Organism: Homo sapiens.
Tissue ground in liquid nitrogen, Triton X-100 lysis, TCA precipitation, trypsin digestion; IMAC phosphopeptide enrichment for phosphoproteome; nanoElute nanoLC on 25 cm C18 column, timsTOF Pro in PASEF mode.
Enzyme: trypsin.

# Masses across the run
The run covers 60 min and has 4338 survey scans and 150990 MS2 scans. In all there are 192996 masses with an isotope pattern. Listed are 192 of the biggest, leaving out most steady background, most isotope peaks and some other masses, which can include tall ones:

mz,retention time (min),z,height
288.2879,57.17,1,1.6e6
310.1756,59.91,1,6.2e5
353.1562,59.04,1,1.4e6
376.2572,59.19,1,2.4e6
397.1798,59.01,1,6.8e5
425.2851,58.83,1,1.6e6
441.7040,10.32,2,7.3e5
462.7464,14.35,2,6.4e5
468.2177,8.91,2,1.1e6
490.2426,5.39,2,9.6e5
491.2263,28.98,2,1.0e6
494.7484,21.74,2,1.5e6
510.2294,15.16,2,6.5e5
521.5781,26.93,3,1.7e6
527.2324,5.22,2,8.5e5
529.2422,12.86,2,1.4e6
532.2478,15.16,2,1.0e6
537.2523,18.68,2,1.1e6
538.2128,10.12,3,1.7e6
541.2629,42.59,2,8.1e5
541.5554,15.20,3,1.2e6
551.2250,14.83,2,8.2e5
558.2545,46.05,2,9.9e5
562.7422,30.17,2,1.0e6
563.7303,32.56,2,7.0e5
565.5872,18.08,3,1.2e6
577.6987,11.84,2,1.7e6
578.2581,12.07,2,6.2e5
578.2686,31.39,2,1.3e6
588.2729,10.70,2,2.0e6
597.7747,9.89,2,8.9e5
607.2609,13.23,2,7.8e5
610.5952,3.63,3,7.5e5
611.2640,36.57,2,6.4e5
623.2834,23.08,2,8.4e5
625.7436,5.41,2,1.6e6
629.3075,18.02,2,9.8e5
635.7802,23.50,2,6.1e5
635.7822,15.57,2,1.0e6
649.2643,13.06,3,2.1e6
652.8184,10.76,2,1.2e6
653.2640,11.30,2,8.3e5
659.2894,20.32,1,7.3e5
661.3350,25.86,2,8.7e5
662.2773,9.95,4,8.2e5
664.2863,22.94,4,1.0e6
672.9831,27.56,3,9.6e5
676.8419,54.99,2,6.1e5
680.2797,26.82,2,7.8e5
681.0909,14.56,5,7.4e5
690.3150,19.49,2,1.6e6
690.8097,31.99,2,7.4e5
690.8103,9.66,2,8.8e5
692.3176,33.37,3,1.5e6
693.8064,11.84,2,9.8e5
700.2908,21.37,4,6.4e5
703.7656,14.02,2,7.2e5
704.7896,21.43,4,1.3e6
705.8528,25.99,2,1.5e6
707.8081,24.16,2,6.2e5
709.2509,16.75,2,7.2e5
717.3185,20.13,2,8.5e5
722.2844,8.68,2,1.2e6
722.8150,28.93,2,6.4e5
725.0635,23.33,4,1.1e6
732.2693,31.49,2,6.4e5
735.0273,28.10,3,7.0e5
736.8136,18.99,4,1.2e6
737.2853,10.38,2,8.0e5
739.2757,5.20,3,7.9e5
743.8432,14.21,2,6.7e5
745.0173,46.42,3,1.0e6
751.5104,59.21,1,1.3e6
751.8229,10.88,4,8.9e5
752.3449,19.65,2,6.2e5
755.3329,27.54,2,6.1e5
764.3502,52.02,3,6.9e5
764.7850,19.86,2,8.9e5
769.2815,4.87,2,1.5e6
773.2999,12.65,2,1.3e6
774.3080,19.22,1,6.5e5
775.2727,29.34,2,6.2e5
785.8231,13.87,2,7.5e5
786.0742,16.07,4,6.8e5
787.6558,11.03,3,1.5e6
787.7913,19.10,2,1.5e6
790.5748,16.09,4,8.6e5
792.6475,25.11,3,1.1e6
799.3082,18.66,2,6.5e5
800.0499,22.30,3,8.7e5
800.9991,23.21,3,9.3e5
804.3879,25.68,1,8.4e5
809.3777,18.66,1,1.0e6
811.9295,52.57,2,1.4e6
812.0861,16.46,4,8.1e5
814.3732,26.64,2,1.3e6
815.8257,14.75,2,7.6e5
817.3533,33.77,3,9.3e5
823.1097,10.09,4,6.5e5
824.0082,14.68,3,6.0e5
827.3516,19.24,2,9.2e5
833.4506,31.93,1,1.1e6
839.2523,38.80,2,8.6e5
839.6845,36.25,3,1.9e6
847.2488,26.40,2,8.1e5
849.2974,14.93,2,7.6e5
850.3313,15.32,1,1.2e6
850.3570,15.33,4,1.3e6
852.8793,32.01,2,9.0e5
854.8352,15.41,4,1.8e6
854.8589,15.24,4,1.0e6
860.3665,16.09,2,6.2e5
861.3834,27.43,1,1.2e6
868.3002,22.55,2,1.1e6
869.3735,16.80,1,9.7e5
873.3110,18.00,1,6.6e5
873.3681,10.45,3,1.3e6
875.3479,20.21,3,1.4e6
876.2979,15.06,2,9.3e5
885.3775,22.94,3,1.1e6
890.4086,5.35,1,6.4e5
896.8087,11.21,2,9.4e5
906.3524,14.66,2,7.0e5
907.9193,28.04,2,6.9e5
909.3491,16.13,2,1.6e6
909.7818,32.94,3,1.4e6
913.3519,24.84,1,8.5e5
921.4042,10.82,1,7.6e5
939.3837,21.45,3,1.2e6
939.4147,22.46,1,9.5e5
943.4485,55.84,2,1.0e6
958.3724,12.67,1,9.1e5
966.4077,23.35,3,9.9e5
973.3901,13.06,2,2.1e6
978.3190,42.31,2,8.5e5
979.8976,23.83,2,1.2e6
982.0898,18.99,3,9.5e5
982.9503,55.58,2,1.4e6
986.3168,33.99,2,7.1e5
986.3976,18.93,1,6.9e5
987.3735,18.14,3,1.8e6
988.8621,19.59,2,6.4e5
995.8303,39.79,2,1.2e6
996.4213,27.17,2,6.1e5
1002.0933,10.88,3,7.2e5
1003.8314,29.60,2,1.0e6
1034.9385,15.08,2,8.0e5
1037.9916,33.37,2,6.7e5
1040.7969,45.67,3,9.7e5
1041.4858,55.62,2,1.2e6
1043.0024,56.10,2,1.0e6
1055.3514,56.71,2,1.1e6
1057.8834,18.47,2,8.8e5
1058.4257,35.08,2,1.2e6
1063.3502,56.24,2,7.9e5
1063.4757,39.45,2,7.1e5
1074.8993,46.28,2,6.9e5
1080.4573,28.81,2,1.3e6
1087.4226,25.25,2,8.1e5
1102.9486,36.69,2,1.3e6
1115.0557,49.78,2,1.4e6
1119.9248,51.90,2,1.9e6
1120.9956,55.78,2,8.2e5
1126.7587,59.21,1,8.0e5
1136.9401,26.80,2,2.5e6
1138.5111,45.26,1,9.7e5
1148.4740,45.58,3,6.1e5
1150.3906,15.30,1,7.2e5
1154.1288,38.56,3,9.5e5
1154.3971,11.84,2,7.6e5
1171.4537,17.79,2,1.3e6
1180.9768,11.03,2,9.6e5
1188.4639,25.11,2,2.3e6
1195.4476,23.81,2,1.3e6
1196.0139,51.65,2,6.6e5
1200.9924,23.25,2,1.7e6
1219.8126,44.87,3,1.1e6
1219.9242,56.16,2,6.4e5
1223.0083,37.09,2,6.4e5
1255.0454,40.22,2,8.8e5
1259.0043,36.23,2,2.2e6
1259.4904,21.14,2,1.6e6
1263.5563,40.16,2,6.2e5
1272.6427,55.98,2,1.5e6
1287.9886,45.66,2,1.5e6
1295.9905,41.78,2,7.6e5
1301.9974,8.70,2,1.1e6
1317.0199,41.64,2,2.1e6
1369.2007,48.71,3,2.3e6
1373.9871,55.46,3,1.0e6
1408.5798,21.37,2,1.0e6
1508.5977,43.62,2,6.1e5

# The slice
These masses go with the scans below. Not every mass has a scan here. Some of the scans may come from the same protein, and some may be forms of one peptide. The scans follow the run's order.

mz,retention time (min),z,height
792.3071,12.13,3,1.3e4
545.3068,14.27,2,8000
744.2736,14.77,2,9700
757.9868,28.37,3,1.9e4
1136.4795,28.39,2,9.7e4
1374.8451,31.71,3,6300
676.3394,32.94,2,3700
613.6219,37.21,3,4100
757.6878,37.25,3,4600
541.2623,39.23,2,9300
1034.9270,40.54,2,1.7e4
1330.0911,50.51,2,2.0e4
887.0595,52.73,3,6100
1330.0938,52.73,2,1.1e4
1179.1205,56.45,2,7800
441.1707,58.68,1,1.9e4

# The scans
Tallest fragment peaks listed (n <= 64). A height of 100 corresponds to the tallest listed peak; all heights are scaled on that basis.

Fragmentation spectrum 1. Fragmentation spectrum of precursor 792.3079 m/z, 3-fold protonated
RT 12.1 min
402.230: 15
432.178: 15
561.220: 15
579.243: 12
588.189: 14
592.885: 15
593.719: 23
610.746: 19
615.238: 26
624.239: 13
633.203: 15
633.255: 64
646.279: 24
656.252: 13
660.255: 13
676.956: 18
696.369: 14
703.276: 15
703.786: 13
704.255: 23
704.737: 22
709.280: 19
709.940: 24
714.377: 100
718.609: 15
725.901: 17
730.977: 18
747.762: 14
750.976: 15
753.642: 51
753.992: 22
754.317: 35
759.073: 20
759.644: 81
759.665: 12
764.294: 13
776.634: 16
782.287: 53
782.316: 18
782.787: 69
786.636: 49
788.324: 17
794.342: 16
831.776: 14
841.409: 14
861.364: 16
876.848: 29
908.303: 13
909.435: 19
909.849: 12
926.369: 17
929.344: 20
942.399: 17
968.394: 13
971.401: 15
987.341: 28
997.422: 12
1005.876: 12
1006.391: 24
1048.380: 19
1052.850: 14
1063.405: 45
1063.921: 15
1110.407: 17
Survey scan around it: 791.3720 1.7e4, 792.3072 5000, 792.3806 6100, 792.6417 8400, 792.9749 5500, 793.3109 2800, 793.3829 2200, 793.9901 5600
Assignments: 402.23 [y4], 714.38 [y8], 968.39 [y10 +SS(+79.97)], 633.26 [y12++ +HC(+57.02)], 876.85 [y16++], 1005.88 [y18++ +EE], 1110.41 [b9], 624.24 [b10++ +H], 704.26 [b11++ +C(+57.02)], 747.76 [b12++ +S], 908.30 [b15++ +S(+79.97)PG], 987.34 [b17++ +GT], 696.37 [y8-H2O], 432.18 [y9-H2O++], 615.24 [b10-H2O++], 782.29 [b13-H3PO4++], 759.64 [precursor-H3PO4+++], 786.64 [precursor-NH3+++], 782.79 [b13-H3PO4++ iso1]
Hits: {"SYNEEKDEDHC(+57.02)SS(+79.97)PGGTPASK": "more likely than not, 65%"}
Protein: E3 ubiquitin-protein ligase HERC2 (HERC2, O95714) (or a close relative), if the peptide is right

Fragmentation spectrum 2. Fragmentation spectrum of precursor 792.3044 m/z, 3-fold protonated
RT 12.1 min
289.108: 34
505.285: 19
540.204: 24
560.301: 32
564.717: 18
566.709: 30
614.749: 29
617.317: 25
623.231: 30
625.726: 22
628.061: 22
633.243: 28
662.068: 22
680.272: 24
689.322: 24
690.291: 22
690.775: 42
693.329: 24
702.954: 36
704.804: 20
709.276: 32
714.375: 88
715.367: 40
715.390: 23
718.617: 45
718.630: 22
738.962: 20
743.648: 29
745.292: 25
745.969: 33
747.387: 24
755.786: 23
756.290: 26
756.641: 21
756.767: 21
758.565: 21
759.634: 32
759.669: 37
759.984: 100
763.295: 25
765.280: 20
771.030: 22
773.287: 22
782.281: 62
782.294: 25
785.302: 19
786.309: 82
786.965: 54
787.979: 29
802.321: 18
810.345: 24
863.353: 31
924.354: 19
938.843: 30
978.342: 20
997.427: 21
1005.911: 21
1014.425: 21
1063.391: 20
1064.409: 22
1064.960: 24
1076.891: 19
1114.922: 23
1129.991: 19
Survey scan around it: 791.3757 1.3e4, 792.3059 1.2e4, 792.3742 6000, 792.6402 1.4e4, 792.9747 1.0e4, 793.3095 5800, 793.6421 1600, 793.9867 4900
Assignments: 560.30 [y6], 617.32 [y7 +G], 714.38 [y8 +P], 564.72 [y11++ +C(+57.02)SS(+79.97)], 633.24 [y12++ +H], 690.78 [y13++ +D], 1005.91 [y18++], 763.30 [y20+++ +YN], 623.23 [b5], 1114.92 [b20++], 863.35 [y9-H2O], 782.28 [b13-H3PO4++], 978.34 [b17-H2O++], 786.31 [precursor-H2O+++]
Hits: {"SYNEEKDEDHC(+57.02)SS(+79.97)PGGTPASK": "about even, 60%", "SYNEEKDEDHC(+57.02)S(+79.97)SPGGTPASK": "less likely, 10%"}
The peaks do not settle the modification site.
Protein: E3 ubiquitin-protein ligase HERC2 (HERC2, O95714) (or a close relative), if the peptide is right

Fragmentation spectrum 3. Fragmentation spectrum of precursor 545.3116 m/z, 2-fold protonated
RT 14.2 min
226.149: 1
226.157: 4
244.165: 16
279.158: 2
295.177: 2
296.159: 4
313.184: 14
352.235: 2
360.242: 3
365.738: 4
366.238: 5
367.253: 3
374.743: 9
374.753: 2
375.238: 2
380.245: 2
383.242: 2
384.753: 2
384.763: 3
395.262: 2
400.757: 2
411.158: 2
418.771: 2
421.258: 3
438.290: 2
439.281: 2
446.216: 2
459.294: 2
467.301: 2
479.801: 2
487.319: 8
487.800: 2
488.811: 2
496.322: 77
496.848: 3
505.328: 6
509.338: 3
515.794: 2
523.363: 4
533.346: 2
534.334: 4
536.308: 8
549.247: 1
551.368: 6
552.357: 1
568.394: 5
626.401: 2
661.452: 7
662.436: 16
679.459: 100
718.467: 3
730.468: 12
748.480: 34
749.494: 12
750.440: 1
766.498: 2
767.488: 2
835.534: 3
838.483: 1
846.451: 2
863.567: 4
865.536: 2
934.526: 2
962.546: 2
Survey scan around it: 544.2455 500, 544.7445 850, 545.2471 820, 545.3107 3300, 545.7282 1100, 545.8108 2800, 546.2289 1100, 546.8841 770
Assignments: 244.17 [y2 +PK], 411.16 [y3 +S(+79.97)], 438.29 [b4], 551.37 [b5 +I], 679.46 [b6 +K], 846.45 [b7 +S(+79.97)], 313.18 [y3-H3PO4], 835.53 [y8-H3PO4], 421.26 [b4-NH3], 533.35 [b5-H2O], 534.33 [b5-NH3], 661.45 [b6-H2O], 662.44 [b6-NH3], 748.48 [b7-H3PO4], 374.74 [b7-H3PO4++], 496.32 [precursor-H3PO4++], 536.31 [precursor-H2O++], 395.26 [internal-PIAI], 523.36 [internal-PIAIK]
Hits: {"RPIAIKS(+79.97)PK": "almost certain, 99%"}
Protein: E3 ubiquitin-protein ligase HERC2 (HERC2, O95714) (or a close relative)

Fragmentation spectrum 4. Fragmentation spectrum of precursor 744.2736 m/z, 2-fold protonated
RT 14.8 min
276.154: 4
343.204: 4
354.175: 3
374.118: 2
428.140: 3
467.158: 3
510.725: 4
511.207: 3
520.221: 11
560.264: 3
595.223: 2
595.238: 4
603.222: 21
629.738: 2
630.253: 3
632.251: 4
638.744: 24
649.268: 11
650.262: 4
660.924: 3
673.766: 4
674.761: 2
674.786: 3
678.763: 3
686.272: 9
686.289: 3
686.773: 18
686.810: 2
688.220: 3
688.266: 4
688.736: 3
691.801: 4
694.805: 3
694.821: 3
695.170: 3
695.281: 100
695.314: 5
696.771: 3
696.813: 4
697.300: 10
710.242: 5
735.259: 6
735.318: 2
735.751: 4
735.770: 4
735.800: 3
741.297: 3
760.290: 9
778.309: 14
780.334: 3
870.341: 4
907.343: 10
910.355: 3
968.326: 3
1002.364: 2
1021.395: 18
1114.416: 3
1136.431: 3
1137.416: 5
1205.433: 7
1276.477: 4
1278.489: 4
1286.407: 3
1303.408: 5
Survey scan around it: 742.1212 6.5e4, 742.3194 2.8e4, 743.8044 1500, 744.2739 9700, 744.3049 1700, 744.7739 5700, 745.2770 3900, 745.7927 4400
Assignments: 276.15 [y2 +EK], 520.22 [y4 +ED], 649.27 [y5 +E], 778.31 [y6 +E], 907.34 [y7 +E], 1021.40 [y8 +N], 511.21 [y8++], 1136.43 [y9 +D], 1303.41 [y10 +S(+79.97)], 467.16 [b4], 710.24 [b6 +NE], 968.33 [b8 +EE], 632.25 [y5-NH3], 760.29 [y6-H2O], 1205.43 [y10-H3PO4], 1286.41 [y10-NH3], 603.22 [y10-H3PO4++], 1276.48 [y11-H3PO4], 638.74 [y11-H3PO4++], 741.30 [b7-H3PO4], 870.34 [b8-H3PO4], 1114.42 [b10-H3PO4], 695.28 [precursor-H3PO4++], 735.26 [precursor-H2O++], 735.77 [precursor-NH3++], 374.12 [internal-EED]
Hits: {"LAS(+79.97)DNEEEEDEK": "almost certain, 99%"}
Protein: E3 ubiquitin-protein ligase HERC2 (HERC2, O95714)

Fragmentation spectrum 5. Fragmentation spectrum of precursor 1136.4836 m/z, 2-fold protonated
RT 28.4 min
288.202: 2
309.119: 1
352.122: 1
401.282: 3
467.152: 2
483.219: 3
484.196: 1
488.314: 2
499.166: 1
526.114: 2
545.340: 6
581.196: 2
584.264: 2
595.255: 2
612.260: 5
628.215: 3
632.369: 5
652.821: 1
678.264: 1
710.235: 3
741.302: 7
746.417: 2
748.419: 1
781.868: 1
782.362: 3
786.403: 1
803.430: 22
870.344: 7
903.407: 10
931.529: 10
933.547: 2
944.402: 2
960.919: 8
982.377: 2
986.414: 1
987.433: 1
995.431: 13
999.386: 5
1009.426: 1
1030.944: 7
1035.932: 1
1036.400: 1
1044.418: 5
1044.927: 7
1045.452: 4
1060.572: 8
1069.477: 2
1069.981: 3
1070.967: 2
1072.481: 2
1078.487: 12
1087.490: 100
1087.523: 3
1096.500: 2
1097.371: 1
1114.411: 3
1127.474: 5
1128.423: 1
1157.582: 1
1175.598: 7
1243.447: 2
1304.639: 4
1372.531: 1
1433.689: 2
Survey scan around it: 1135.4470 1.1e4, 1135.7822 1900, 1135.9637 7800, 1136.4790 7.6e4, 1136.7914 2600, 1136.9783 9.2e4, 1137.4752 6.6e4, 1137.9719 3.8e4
Compared with scan 4, the neutral mass is about 784.42 Da heavier. Shared peaks include that scan's b4 and b6. Moved by the same mass, divided by the ion's charge: that scan's y2 to 1060.57 (y10 here), y4 to 1304.64 (y12 here), y5 to 1433.69 (y13 here), y8++ to 903.41 (y16++ here).
Assignments: 288.20 [y2 +IR], 401.28 [y3 +L], 488.31 [y4 +S], 545.34 [y5 +G], 632.37 [y6 +S], 746.42 [y7 +N], 803.43 [y8 +G], 931.53 [y9 +K], 1060.57 [y10 +E], 1175.60 [y11 +D], 1304.64 [y12 +E], 652.82 [y12++], 1433.69 [y13 +E], 781.87 [y14++ +E], 903.41 [y16++ +NE], 960.92 [y17++ +D], 1044.42 [y18++ +S(+79.97)], 352.12 [b3 +LAS(+79.97)], 467.15 [b4 +D], 581.20 [b5 +N], 710.24 [b6 +E], 1097.37 [b9 +EEE], 786.40 [y8-NH3], 1157.58 [y11-H2O], 995.43 [y18-H3PO4++], 1030.94 [y19-H3PO4++], 483.22 [b5-H3PO4], 612.26 [b6-H3PO4], 741.30 [b7-H3PO4], 870.34 [b8-H3PO4], 999.39 [b9-H3PO4], 1114.41 [b10-H3PO4], 1243.45 [b11-H3PO4], 1087.49 [precursor-H3PO4++], 1127.47 [precursor-H2O++], 526.11 [internal-S(+79.97)DNE], 1044.93 [y18++ iso1]
Hits: {"LAS(+79.97)DNEEEEDEKGNSGSLIR": "almost certain, 99%"}
Protein: E3 ubiquitin-protein ligase HERC2 (HERC2, O95714)

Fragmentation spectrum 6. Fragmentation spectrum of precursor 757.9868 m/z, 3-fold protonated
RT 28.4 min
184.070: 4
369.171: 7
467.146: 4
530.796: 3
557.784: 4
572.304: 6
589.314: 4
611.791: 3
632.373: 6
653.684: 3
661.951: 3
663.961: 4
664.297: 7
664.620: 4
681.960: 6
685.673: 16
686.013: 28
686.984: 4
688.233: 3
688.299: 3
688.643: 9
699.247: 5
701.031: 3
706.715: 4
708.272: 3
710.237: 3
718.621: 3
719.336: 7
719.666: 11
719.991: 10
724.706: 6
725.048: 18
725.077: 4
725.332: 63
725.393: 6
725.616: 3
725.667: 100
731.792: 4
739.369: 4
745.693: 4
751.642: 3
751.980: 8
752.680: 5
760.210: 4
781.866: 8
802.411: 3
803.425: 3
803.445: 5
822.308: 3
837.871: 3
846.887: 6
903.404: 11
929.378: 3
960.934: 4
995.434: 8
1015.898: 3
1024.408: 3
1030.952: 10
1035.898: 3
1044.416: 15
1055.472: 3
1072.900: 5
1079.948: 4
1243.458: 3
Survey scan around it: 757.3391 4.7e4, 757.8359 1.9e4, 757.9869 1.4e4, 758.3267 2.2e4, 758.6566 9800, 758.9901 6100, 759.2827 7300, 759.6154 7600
The same neutral mass as scan 5, in a different charge state and at about the same time. Recurring here: scan 5's b4, b6, y6, y8, y14++, y16++, y17++ and y18++.
Assignments: 632.37 [y6], 803.45 [y8 +GN], 530.80 [y10++ +EK], 781.87 [y14++], 903.40 [y16++ +NE], 960.93 [y17++ +D], 1044.42 [y18++ +S(+79.97)], 1079.95 [y19++ +A], 467.15 [b4], 710.24 [b6 +NE], 837.87 [y15-NH3++], 995.43 [y18-H3PO4++], 1035.90 [y18-NH3++], 1030.95 [y19-H3PO4++], 369.17 [b4-H3PO4], 1243.46 [b11-H3PO4], 725.33 [precursor-H3PO4+++], 751.98 [precursor-H2O+++], 725.67 [precursor-H3PO4+++ iso1]
Hits: {"LAS(+79.97)DNEEEEDEKGNSGSLIR": "highly likely, 90%"}
Protein: E3 ubiquitin-protein ligase HERC2 (HERC2, O95714)

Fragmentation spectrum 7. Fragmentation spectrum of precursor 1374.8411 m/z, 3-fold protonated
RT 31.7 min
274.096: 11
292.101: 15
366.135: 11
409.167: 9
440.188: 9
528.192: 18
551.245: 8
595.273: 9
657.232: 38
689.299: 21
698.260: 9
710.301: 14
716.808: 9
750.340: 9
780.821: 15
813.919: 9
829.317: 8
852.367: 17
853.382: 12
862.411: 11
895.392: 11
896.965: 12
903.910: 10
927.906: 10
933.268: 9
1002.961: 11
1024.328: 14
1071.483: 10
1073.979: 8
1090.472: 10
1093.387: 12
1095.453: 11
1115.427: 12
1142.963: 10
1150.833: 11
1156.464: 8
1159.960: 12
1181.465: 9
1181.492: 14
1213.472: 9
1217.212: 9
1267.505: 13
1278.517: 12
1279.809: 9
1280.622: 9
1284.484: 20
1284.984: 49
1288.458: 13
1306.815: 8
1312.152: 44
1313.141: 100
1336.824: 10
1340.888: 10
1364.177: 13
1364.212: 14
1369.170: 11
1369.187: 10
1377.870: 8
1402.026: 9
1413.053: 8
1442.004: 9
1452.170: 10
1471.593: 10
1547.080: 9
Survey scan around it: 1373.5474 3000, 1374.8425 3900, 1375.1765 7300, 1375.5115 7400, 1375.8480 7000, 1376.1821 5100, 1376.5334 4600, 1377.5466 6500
Assignments: 595.27 [y4], 710.30 [y5 +D], 1156.46 [y9], 1213.47 [y10 +G], 689.30 [b8], 852.37 [b9 +Y], 1369.17 [precursor-NH3+++]
Hits: {"TSPGTSSAYTSDS(+79.97)PGSYHNEEDEEEDGGEEGMDEQYR": "less likely, 35%", "TSPGTSSAYTSDSPGS(+79.97)YHNEEDEEEDGGEEGMDEQYR": "less likely, 10%", "TSPGTSSAYTS(+79.97)DSPGSYHNEEDEEEDGGEEGMDEQYR": "less likely, 5%", "TSPGTSSAYTSDSPGSY(+79.97)HNEEDEEEDGGEEGMDEQYR": "less likely, 5%"}
The peaks do not settle the modification site.
Protein: Nucleus accumbens-associated protein 1 (NACC1, Q96RE7), if the peptide is right

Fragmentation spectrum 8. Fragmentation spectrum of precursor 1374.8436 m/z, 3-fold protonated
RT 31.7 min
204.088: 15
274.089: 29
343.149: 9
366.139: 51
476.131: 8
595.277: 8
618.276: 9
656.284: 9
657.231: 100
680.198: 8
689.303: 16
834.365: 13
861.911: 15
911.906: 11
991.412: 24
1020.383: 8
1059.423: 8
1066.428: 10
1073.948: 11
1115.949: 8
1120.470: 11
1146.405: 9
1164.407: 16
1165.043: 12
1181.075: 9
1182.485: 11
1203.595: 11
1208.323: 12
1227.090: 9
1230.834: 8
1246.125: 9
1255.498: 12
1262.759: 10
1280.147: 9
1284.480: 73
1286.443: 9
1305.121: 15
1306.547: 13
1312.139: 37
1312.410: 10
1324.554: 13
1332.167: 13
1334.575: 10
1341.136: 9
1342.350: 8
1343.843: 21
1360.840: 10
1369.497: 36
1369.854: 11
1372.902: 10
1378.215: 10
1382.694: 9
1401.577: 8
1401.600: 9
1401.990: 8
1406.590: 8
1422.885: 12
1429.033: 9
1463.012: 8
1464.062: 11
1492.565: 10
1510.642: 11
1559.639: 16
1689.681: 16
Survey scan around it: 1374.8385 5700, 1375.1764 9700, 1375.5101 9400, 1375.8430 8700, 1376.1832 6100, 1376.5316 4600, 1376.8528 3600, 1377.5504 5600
Assignments: 595.28 [y4], 618.28 [b7], 689.30 [b8 +A], 1369.50 [b25++], 834.37 [b9-H2O]
Hits: {"TSPGTSSAYTSDS(+79.97)PGSYHNEEDEEEDGGEEGMDEQYR": "less likely, 25%", "TSPGTSSAYTSDSPGSY(+79.97)HNEEDEEEDGGEEGMDEQYR": "less likely, 10%", "TSPGTSSAYTS(+79.97)DSPGSYHNEEDEEEDGGEEGMDEQYR": "less likely, 5%", "TSPGTSSAYTSDSPGS(+79.97)YHNEEDEEEDGGEEGMDEQYR": "less likely, 5%"}
The peaks do not settle the modification site.
Protein: Nucleus accumbens-associated protein 1 (NACC1, Q96RE7), if the peptide is right

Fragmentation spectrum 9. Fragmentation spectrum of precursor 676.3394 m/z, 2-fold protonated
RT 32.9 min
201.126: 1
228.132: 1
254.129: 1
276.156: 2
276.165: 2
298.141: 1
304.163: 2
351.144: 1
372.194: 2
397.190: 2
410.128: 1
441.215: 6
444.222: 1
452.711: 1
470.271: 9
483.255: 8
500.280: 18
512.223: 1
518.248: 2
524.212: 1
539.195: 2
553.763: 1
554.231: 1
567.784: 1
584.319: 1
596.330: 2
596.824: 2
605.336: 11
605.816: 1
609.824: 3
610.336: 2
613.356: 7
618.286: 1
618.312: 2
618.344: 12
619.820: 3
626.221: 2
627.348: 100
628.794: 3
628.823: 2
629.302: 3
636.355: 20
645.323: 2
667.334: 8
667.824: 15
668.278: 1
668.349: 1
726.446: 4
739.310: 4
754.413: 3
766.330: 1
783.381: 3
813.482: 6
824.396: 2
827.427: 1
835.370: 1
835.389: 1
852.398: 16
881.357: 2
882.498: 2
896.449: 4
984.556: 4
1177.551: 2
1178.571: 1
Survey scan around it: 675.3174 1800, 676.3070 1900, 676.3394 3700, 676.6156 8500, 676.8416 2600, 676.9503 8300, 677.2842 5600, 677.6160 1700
Assignments: 304.16 [y2 +ER], 500.28 [y4 +PV], 613.36 [y5 +I], 726.45 [y6 +I], 813.48 [y7 +S], 372.19 [b3 +NRT], 539.20 [b4 +S(+79.97)], 626.22 [b5 +S], 739.31 [b6 +I], 852.40 [b7 +I], 1177.55 [b10 +PVE], 483.26 [y4-NH3], 596.33 [y5-NH3], 882.50 [y8-H3PO4], 254.13 [b2-NH3], 441.22 [b4-H3PO4], 754.41 [b7-H3PO4], 835.37 [b7-NH3], 824.40 [a7], 627.35 [precursor-H3PO4++], 667.33 [precursor-H2O++], 667.82 [precursor-NH3++]
Hits: {"NRTS(+79.97)SIIPVER": "highly likely, 95%"}
Protein: Receptor-type tyrosine-protein phosphatase zeta (PTPRZ1, P23471)

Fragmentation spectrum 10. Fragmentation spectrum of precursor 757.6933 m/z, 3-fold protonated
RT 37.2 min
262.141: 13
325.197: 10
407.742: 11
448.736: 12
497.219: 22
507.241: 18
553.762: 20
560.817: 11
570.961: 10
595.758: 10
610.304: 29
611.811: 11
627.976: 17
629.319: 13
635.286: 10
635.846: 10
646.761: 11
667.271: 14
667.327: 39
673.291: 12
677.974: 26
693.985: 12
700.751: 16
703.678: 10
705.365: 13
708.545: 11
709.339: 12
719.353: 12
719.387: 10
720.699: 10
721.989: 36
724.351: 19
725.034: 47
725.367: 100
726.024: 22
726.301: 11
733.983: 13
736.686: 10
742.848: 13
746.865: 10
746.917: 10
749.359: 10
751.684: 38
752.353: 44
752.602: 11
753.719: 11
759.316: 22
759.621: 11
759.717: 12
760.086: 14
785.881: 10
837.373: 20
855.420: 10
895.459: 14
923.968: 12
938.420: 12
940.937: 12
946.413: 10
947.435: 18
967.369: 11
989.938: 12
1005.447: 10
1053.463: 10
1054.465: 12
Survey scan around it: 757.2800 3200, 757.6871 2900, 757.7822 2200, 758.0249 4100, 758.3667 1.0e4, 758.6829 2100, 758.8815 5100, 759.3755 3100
Assignments: 507.24 [y5], 667.27 [y6 +C(+57.02)], 837.37 [y8 +GI], 938.42 [y9 +T], 923.97 [y17++], 635.29 [b5], 497.22 [b8++ +DKD], 553.76 [b9++ +L], 610.30 [b10++ +I], 667.33 [b11++ +N], 947.44 [b16++], 895.46 [b8-H3PO4], 709.34 [b12-NH3++], 1054.47 [b19-NH3++], 725.03 [precursor-H3PO4+++], 751.68 [precursor-H2O+++], 725.37 [precursor-H3PO4+++ iso1]
Hits: {"S(+79.97)RTPLDKDLINTGIC(+57.02)ESSGK": "more likely than not, 70%", "SRT(+79.97)PLDKDLINTGIC(+57.02)ESSGK": "less likely, 25%"}
The peaks do not settle the modification site.
Protein: E3 ubiquitin-protein ligase HERC2 (HERC2, O95714)

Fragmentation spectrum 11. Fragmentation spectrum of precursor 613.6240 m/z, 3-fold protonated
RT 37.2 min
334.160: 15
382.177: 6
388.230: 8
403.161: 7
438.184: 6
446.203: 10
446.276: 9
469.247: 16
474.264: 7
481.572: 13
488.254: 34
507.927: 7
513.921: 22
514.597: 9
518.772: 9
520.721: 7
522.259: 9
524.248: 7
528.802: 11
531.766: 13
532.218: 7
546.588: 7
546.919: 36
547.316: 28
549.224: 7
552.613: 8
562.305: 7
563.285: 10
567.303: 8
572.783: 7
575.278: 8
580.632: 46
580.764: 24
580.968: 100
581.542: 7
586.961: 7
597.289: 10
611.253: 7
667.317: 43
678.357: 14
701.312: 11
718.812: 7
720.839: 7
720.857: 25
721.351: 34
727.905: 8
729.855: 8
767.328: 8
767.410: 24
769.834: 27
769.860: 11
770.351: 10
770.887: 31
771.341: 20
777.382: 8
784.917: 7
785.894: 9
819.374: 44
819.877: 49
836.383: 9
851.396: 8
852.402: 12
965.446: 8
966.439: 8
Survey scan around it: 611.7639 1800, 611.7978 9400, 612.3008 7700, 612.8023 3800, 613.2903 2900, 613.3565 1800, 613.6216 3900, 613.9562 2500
Assignments: 819.88 [y16++], 546.92 [y16+++], 474.26 [b5], 769.83 [b15++]
Hits: {"VTSVSSDSQTGMDRSPGK": "about even, 45%"}
Protein: Receptor-type tyrosine-protein phosphatase zeta (PTPRZ1, P23471), if the peptide is right

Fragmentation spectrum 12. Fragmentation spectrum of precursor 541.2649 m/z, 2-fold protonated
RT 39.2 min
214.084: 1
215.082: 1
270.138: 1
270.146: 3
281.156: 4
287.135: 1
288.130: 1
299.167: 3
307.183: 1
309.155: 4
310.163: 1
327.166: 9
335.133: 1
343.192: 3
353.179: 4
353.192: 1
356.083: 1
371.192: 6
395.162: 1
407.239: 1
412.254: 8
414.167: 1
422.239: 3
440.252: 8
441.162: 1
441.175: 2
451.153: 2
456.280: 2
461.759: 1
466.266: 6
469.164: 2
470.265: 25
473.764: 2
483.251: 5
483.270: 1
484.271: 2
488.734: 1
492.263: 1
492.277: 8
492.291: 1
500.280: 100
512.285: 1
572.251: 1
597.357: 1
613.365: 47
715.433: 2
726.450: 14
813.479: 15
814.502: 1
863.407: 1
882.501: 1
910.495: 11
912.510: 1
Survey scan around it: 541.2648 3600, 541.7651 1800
Against scan 9, the neutral mass is about 270.15 Da lighter. Shared peaks include that scan's y4, y5, y6 and y7. Moved by the same mass: that scan's b6 to 469.16 (b4 here).
Assignments: 500.28 [y4], 613.37 [y5 +I], 307.18 [y5++], 726.45 [y6 +I], 813.48 [y7 +S], 407.24 [y7++], 356.08 [b3 +TS(+79.97)S], 469.16 [b4 +I], 287.14 [y2-NH3], 483.25 [y4-NH3], 882.50 [y8-H3PO4], 371.19 [b4-H3PO4], 451.15 [b4-H2O], 484.27 [b5-H3PO4], 441.18 [a4], 492.28 [precursor-H3PO4++]
Hits: {"TS(+79.97)SIIPVER": "more likely than not, 70%", "T(+79.97)SSIIPVER": "less likely, 30%"}
The peaks do not settle the modification site.
Protein: Receptor-type tyrosine-protein phosphatase zeta (PTPRZ1, P23471)

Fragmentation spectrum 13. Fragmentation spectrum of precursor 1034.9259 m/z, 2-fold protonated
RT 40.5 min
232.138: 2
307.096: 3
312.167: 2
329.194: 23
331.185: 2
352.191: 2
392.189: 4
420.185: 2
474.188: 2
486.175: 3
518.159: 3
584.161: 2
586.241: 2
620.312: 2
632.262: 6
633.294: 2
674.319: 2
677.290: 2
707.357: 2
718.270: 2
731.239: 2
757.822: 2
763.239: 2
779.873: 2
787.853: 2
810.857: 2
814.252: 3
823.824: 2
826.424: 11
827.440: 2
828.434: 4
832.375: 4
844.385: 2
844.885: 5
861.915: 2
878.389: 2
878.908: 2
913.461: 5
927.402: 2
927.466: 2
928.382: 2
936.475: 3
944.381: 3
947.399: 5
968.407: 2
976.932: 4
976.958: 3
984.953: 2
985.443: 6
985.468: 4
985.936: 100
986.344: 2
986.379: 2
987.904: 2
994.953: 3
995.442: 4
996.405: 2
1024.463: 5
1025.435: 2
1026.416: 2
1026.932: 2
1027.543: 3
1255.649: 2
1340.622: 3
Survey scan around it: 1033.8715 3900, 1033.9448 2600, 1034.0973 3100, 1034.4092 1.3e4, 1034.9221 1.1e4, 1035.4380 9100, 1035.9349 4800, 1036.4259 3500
Assignments: 826.42 [y7], 913.46 [y8 +S], 986.34 [b9], 352.19 [b4-H3PO4], 1026.42 [precursor-NH3++]
Hits: {"S(+79.97)PGKS(+79.97)PSANGLSQKHNDGK": "less likely, 25%", "S(+79.97)PGKSPS(+79.97)ANGLSQKHNDGK": "less likely, 10%"}
The peaks do not settle the modification site.
Protein: Receptor-type tyrosine-protein phosphatase zeta (PTPRZ1, P23471), if the peptide is right

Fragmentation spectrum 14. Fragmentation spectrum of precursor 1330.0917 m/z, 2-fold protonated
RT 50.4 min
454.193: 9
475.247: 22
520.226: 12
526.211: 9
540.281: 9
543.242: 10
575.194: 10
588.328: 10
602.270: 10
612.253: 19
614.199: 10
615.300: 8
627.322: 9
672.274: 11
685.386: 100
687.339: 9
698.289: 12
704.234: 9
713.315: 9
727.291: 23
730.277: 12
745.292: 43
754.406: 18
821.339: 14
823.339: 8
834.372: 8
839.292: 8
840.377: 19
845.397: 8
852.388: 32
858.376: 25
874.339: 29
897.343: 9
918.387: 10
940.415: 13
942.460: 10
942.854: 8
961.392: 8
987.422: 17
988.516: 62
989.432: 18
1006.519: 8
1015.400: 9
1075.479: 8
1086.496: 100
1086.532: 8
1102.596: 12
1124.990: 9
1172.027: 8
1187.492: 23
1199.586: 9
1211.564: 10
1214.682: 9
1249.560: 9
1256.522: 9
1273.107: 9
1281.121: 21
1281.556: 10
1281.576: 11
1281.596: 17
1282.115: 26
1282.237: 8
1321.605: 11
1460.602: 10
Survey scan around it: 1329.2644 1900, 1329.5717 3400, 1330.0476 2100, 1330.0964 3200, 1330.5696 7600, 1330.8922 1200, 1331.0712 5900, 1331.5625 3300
Assignments: 475.25 [y4], 588.33 [y5 +I], 685.39 [y6 +P], 852.39 [y7 +S(+79.97)], 989.43 [y8 +H], 1086.50 [y9 +P], 1199.59 [y10 +L], 543.24 [b5], 745.29 [b7 +SD], 858.38 [b8 +L], 987.42 [b9 +E], 1187.49 [b11 +EA], 1460.60 [b13 +C(+57.02)I], 754.41 [y7-H3PO4], 834.37 [y7-H2O], 988.52 [y9-H3PO4], 1214.68 [y11-H3PO4], 526.21 [b5-NH3], 612.25 [b6-H2O], 727.29 [b7-H2O], 840.38 [b8-H2O], 1281.12 [precursor-H3PO4++], 1321.61 [precursor-NH3++]
Hits: {"IGNEESDLEEAC(+57.02)ILPHS(+79.97)PINVDK": "almost certain, 99%"}
Protein: E3 ubiquitin-protein ligase HERC2 (HERC2, O95714) (or a close relative)

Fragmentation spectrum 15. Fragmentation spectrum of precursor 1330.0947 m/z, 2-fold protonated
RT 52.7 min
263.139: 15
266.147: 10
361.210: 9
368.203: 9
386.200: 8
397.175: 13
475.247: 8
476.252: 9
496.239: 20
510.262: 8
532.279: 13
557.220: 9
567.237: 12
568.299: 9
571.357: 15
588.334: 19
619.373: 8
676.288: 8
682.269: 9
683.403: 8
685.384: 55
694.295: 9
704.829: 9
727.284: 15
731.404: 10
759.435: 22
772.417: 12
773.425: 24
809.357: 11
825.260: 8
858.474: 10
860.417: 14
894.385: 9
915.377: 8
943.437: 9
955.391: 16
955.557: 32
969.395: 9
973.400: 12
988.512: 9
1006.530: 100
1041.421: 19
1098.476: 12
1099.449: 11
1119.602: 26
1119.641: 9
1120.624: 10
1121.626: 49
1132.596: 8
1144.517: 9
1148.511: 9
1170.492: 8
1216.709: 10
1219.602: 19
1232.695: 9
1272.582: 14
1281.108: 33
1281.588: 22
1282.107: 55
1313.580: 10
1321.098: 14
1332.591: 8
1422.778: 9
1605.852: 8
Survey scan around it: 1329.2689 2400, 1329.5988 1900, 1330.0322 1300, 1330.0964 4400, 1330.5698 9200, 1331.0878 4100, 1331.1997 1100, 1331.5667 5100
The same precursor as scan 14, but 2 min later. A modification may sit on another residue here, which would move the fragments between the two sites. The peaks in common include that scan's y4, y5 and y6.
Assignments: 361.21 [y3 +VDK], 475.25 [y4 +N], 588.33 [y5 +I], 685.38 [y6 +P], 772.42 [y7 +S], 1006.53 [y9 +PH], 1119.60 [y10 +L], 1232.70 [y11 +I], 825.26 [b7], 988.51 [y9-H2O], 397.18 [b4-NH3], 727.28 [b7-H3PO4], 1281.11 [precursor-H3PO4++], 1321.10 [precursor-H2O++]
Hits: {"IGNEES(+79.97)DLEEAC(+57.02)ILPHSPINVDK": "highly likely, 90%"}
Protein: E3 ubiquitin-protein ligase HERC2 (HERC2, O95714) (or a close relative)

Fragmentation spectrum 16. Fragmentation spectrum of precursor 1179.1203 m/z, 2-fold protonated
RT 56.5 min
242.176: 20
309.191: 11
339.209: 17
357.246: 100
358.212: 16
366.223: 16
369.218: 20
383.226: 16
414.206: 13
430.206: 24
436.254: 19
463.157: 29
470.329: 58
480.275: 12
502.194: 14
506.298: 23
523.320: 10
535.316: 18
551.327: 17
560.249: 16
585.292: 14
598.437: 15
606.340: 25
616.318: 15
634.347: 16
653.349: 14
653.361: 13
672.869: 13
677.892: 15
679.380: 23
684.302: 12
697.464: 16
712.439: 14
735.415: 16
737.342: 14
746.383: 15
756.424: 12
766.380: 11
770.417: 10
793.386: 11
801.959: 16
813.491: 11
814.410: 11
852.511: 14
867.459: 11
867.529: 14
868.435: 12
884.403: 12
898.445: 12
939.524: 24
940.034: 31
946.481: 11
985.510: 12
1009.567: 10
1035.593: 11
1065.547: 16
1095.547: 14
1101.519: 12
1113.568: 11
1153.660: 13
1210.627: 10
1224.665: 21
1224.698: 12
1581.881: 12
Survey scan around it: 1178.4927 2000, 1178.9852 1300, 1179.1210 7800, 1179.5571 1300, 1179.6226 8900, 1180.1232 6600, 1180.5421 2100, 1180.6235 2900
Assignments: 357.25 [y3 +PIK], 470.33 [y4 +I], 697.46 [y7 +VGA], 1224.70 [y12], 1581.88 [y15 +PIF], 383.23 [b4-H3PO4], 480.28 [b5-H3PO4], 560.25 [b5-H2O], 1035.59 [b10-H3PO4], 358.21 [internal-PIF], 463.16 [internal-ST(+79.97)PP], 506.30 [internal-PPTPI], 653.36 [internal-PPTPIF]
Hits: {"VIST(+79.97)PPTPIFPISDDVGAIPIK": "about even, 55%", "VIS(+79.97)TPPTPIFPISDDVGAIPIK": "less likely, 20%", "VISTPPT(+79.97)PIFPISDDVGAIPIK": "less likely, 15%"}
The peaks do not settle the modification site.
Protein: Receptor-type tyrosine-protein phosphatase zeta (PTPRZ1, P23471)

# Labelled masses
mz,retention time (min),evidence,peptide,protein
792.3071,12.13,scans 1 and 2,SYNEEKDEDHC(+57.02)SS(+79.97)PGGTPASK (uncertain),"HERC2 (or a close relative), if the peptide is right"
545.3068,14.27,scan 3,RPIAIKS(+79.97)PK,HERC2 (or a close relative)
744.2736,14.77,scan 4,LAS(+79.97)DNEEEEDEK,HERC2
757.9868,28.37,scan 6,LAS(+79.97)DNEEEEDEKGNSGSLIR,HERC2
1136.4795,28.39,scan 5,LAS(+79.97)DNEEEEDEKGNSGSLIR,HERC2
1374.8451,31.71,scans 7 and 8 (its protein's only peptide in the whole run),TSPGTSSAYTSDS(+79.97)PGSYHNEEDEEEDGGEEGMDEQYR (only a guess),"NACC1, if the peptide is right (rests on one peptide)"
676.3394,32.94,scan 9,NRTS(+79.97)SIIPVER,PTPRZ1
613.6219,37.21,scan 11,VTSVSSDSQTGMDRSPGK (only a guess),"PTPRZ1, if the peptide is right"
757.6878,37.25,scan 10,S(+79.97)RTPLDKDLINTGIC(+57.02)ESSGK (site uncertain),HERC2
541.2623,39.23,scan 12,TS(+79.97)SIIPVER (site uncertain),PTPRZ1
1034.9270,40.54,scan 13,S(+79.97)PGKS(+79.97)PSANGLSQKHNDGK (only a guess),"PTPRZ1, if the peptide is right"
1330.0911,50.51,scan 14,IGNEESDLEEAC(+57.02)ILPHS(+79.97)PINVDK,HERC2 (or a close relative)
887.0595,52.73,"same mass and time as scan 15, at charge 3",IGNEES(+79.97)DLEEAC(+57.02)ILPHSPINVDK,HERC2 (or a close relative)
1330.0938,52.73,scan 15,IGNEES(+79.97)DLEEAC(+57.02)ILPHSPINVDK,HERC2 (or a close relative)
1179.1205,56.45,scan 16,VIST(+79.97)PPTPIFPISDDVGAIPIK (site uncertain),PTPRZ1
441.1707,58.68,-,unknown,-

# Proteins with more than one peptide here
- Scans 3, 4, 5, 6, 10, 14 and 15: 5 peptides of E3 ubiquitin-protein ligase HERC2 (HERC2, O95714). These scans cover residues 984-1003, 1572-1603 and 2926-2945 of its 4834 residues. 2 of the peptides could also come from a close relative. Scans 1 and 2 may belong here too.
- Scans 9, 12 and 16: 3 peptides of Receptor-type tyrosine-protein phosphatase zeta (PTPRZ1, P23471). These scans cover residues 1681-1702 and 2052-2062 of its 2315 residues. Scans 11 and 13 may belong here too.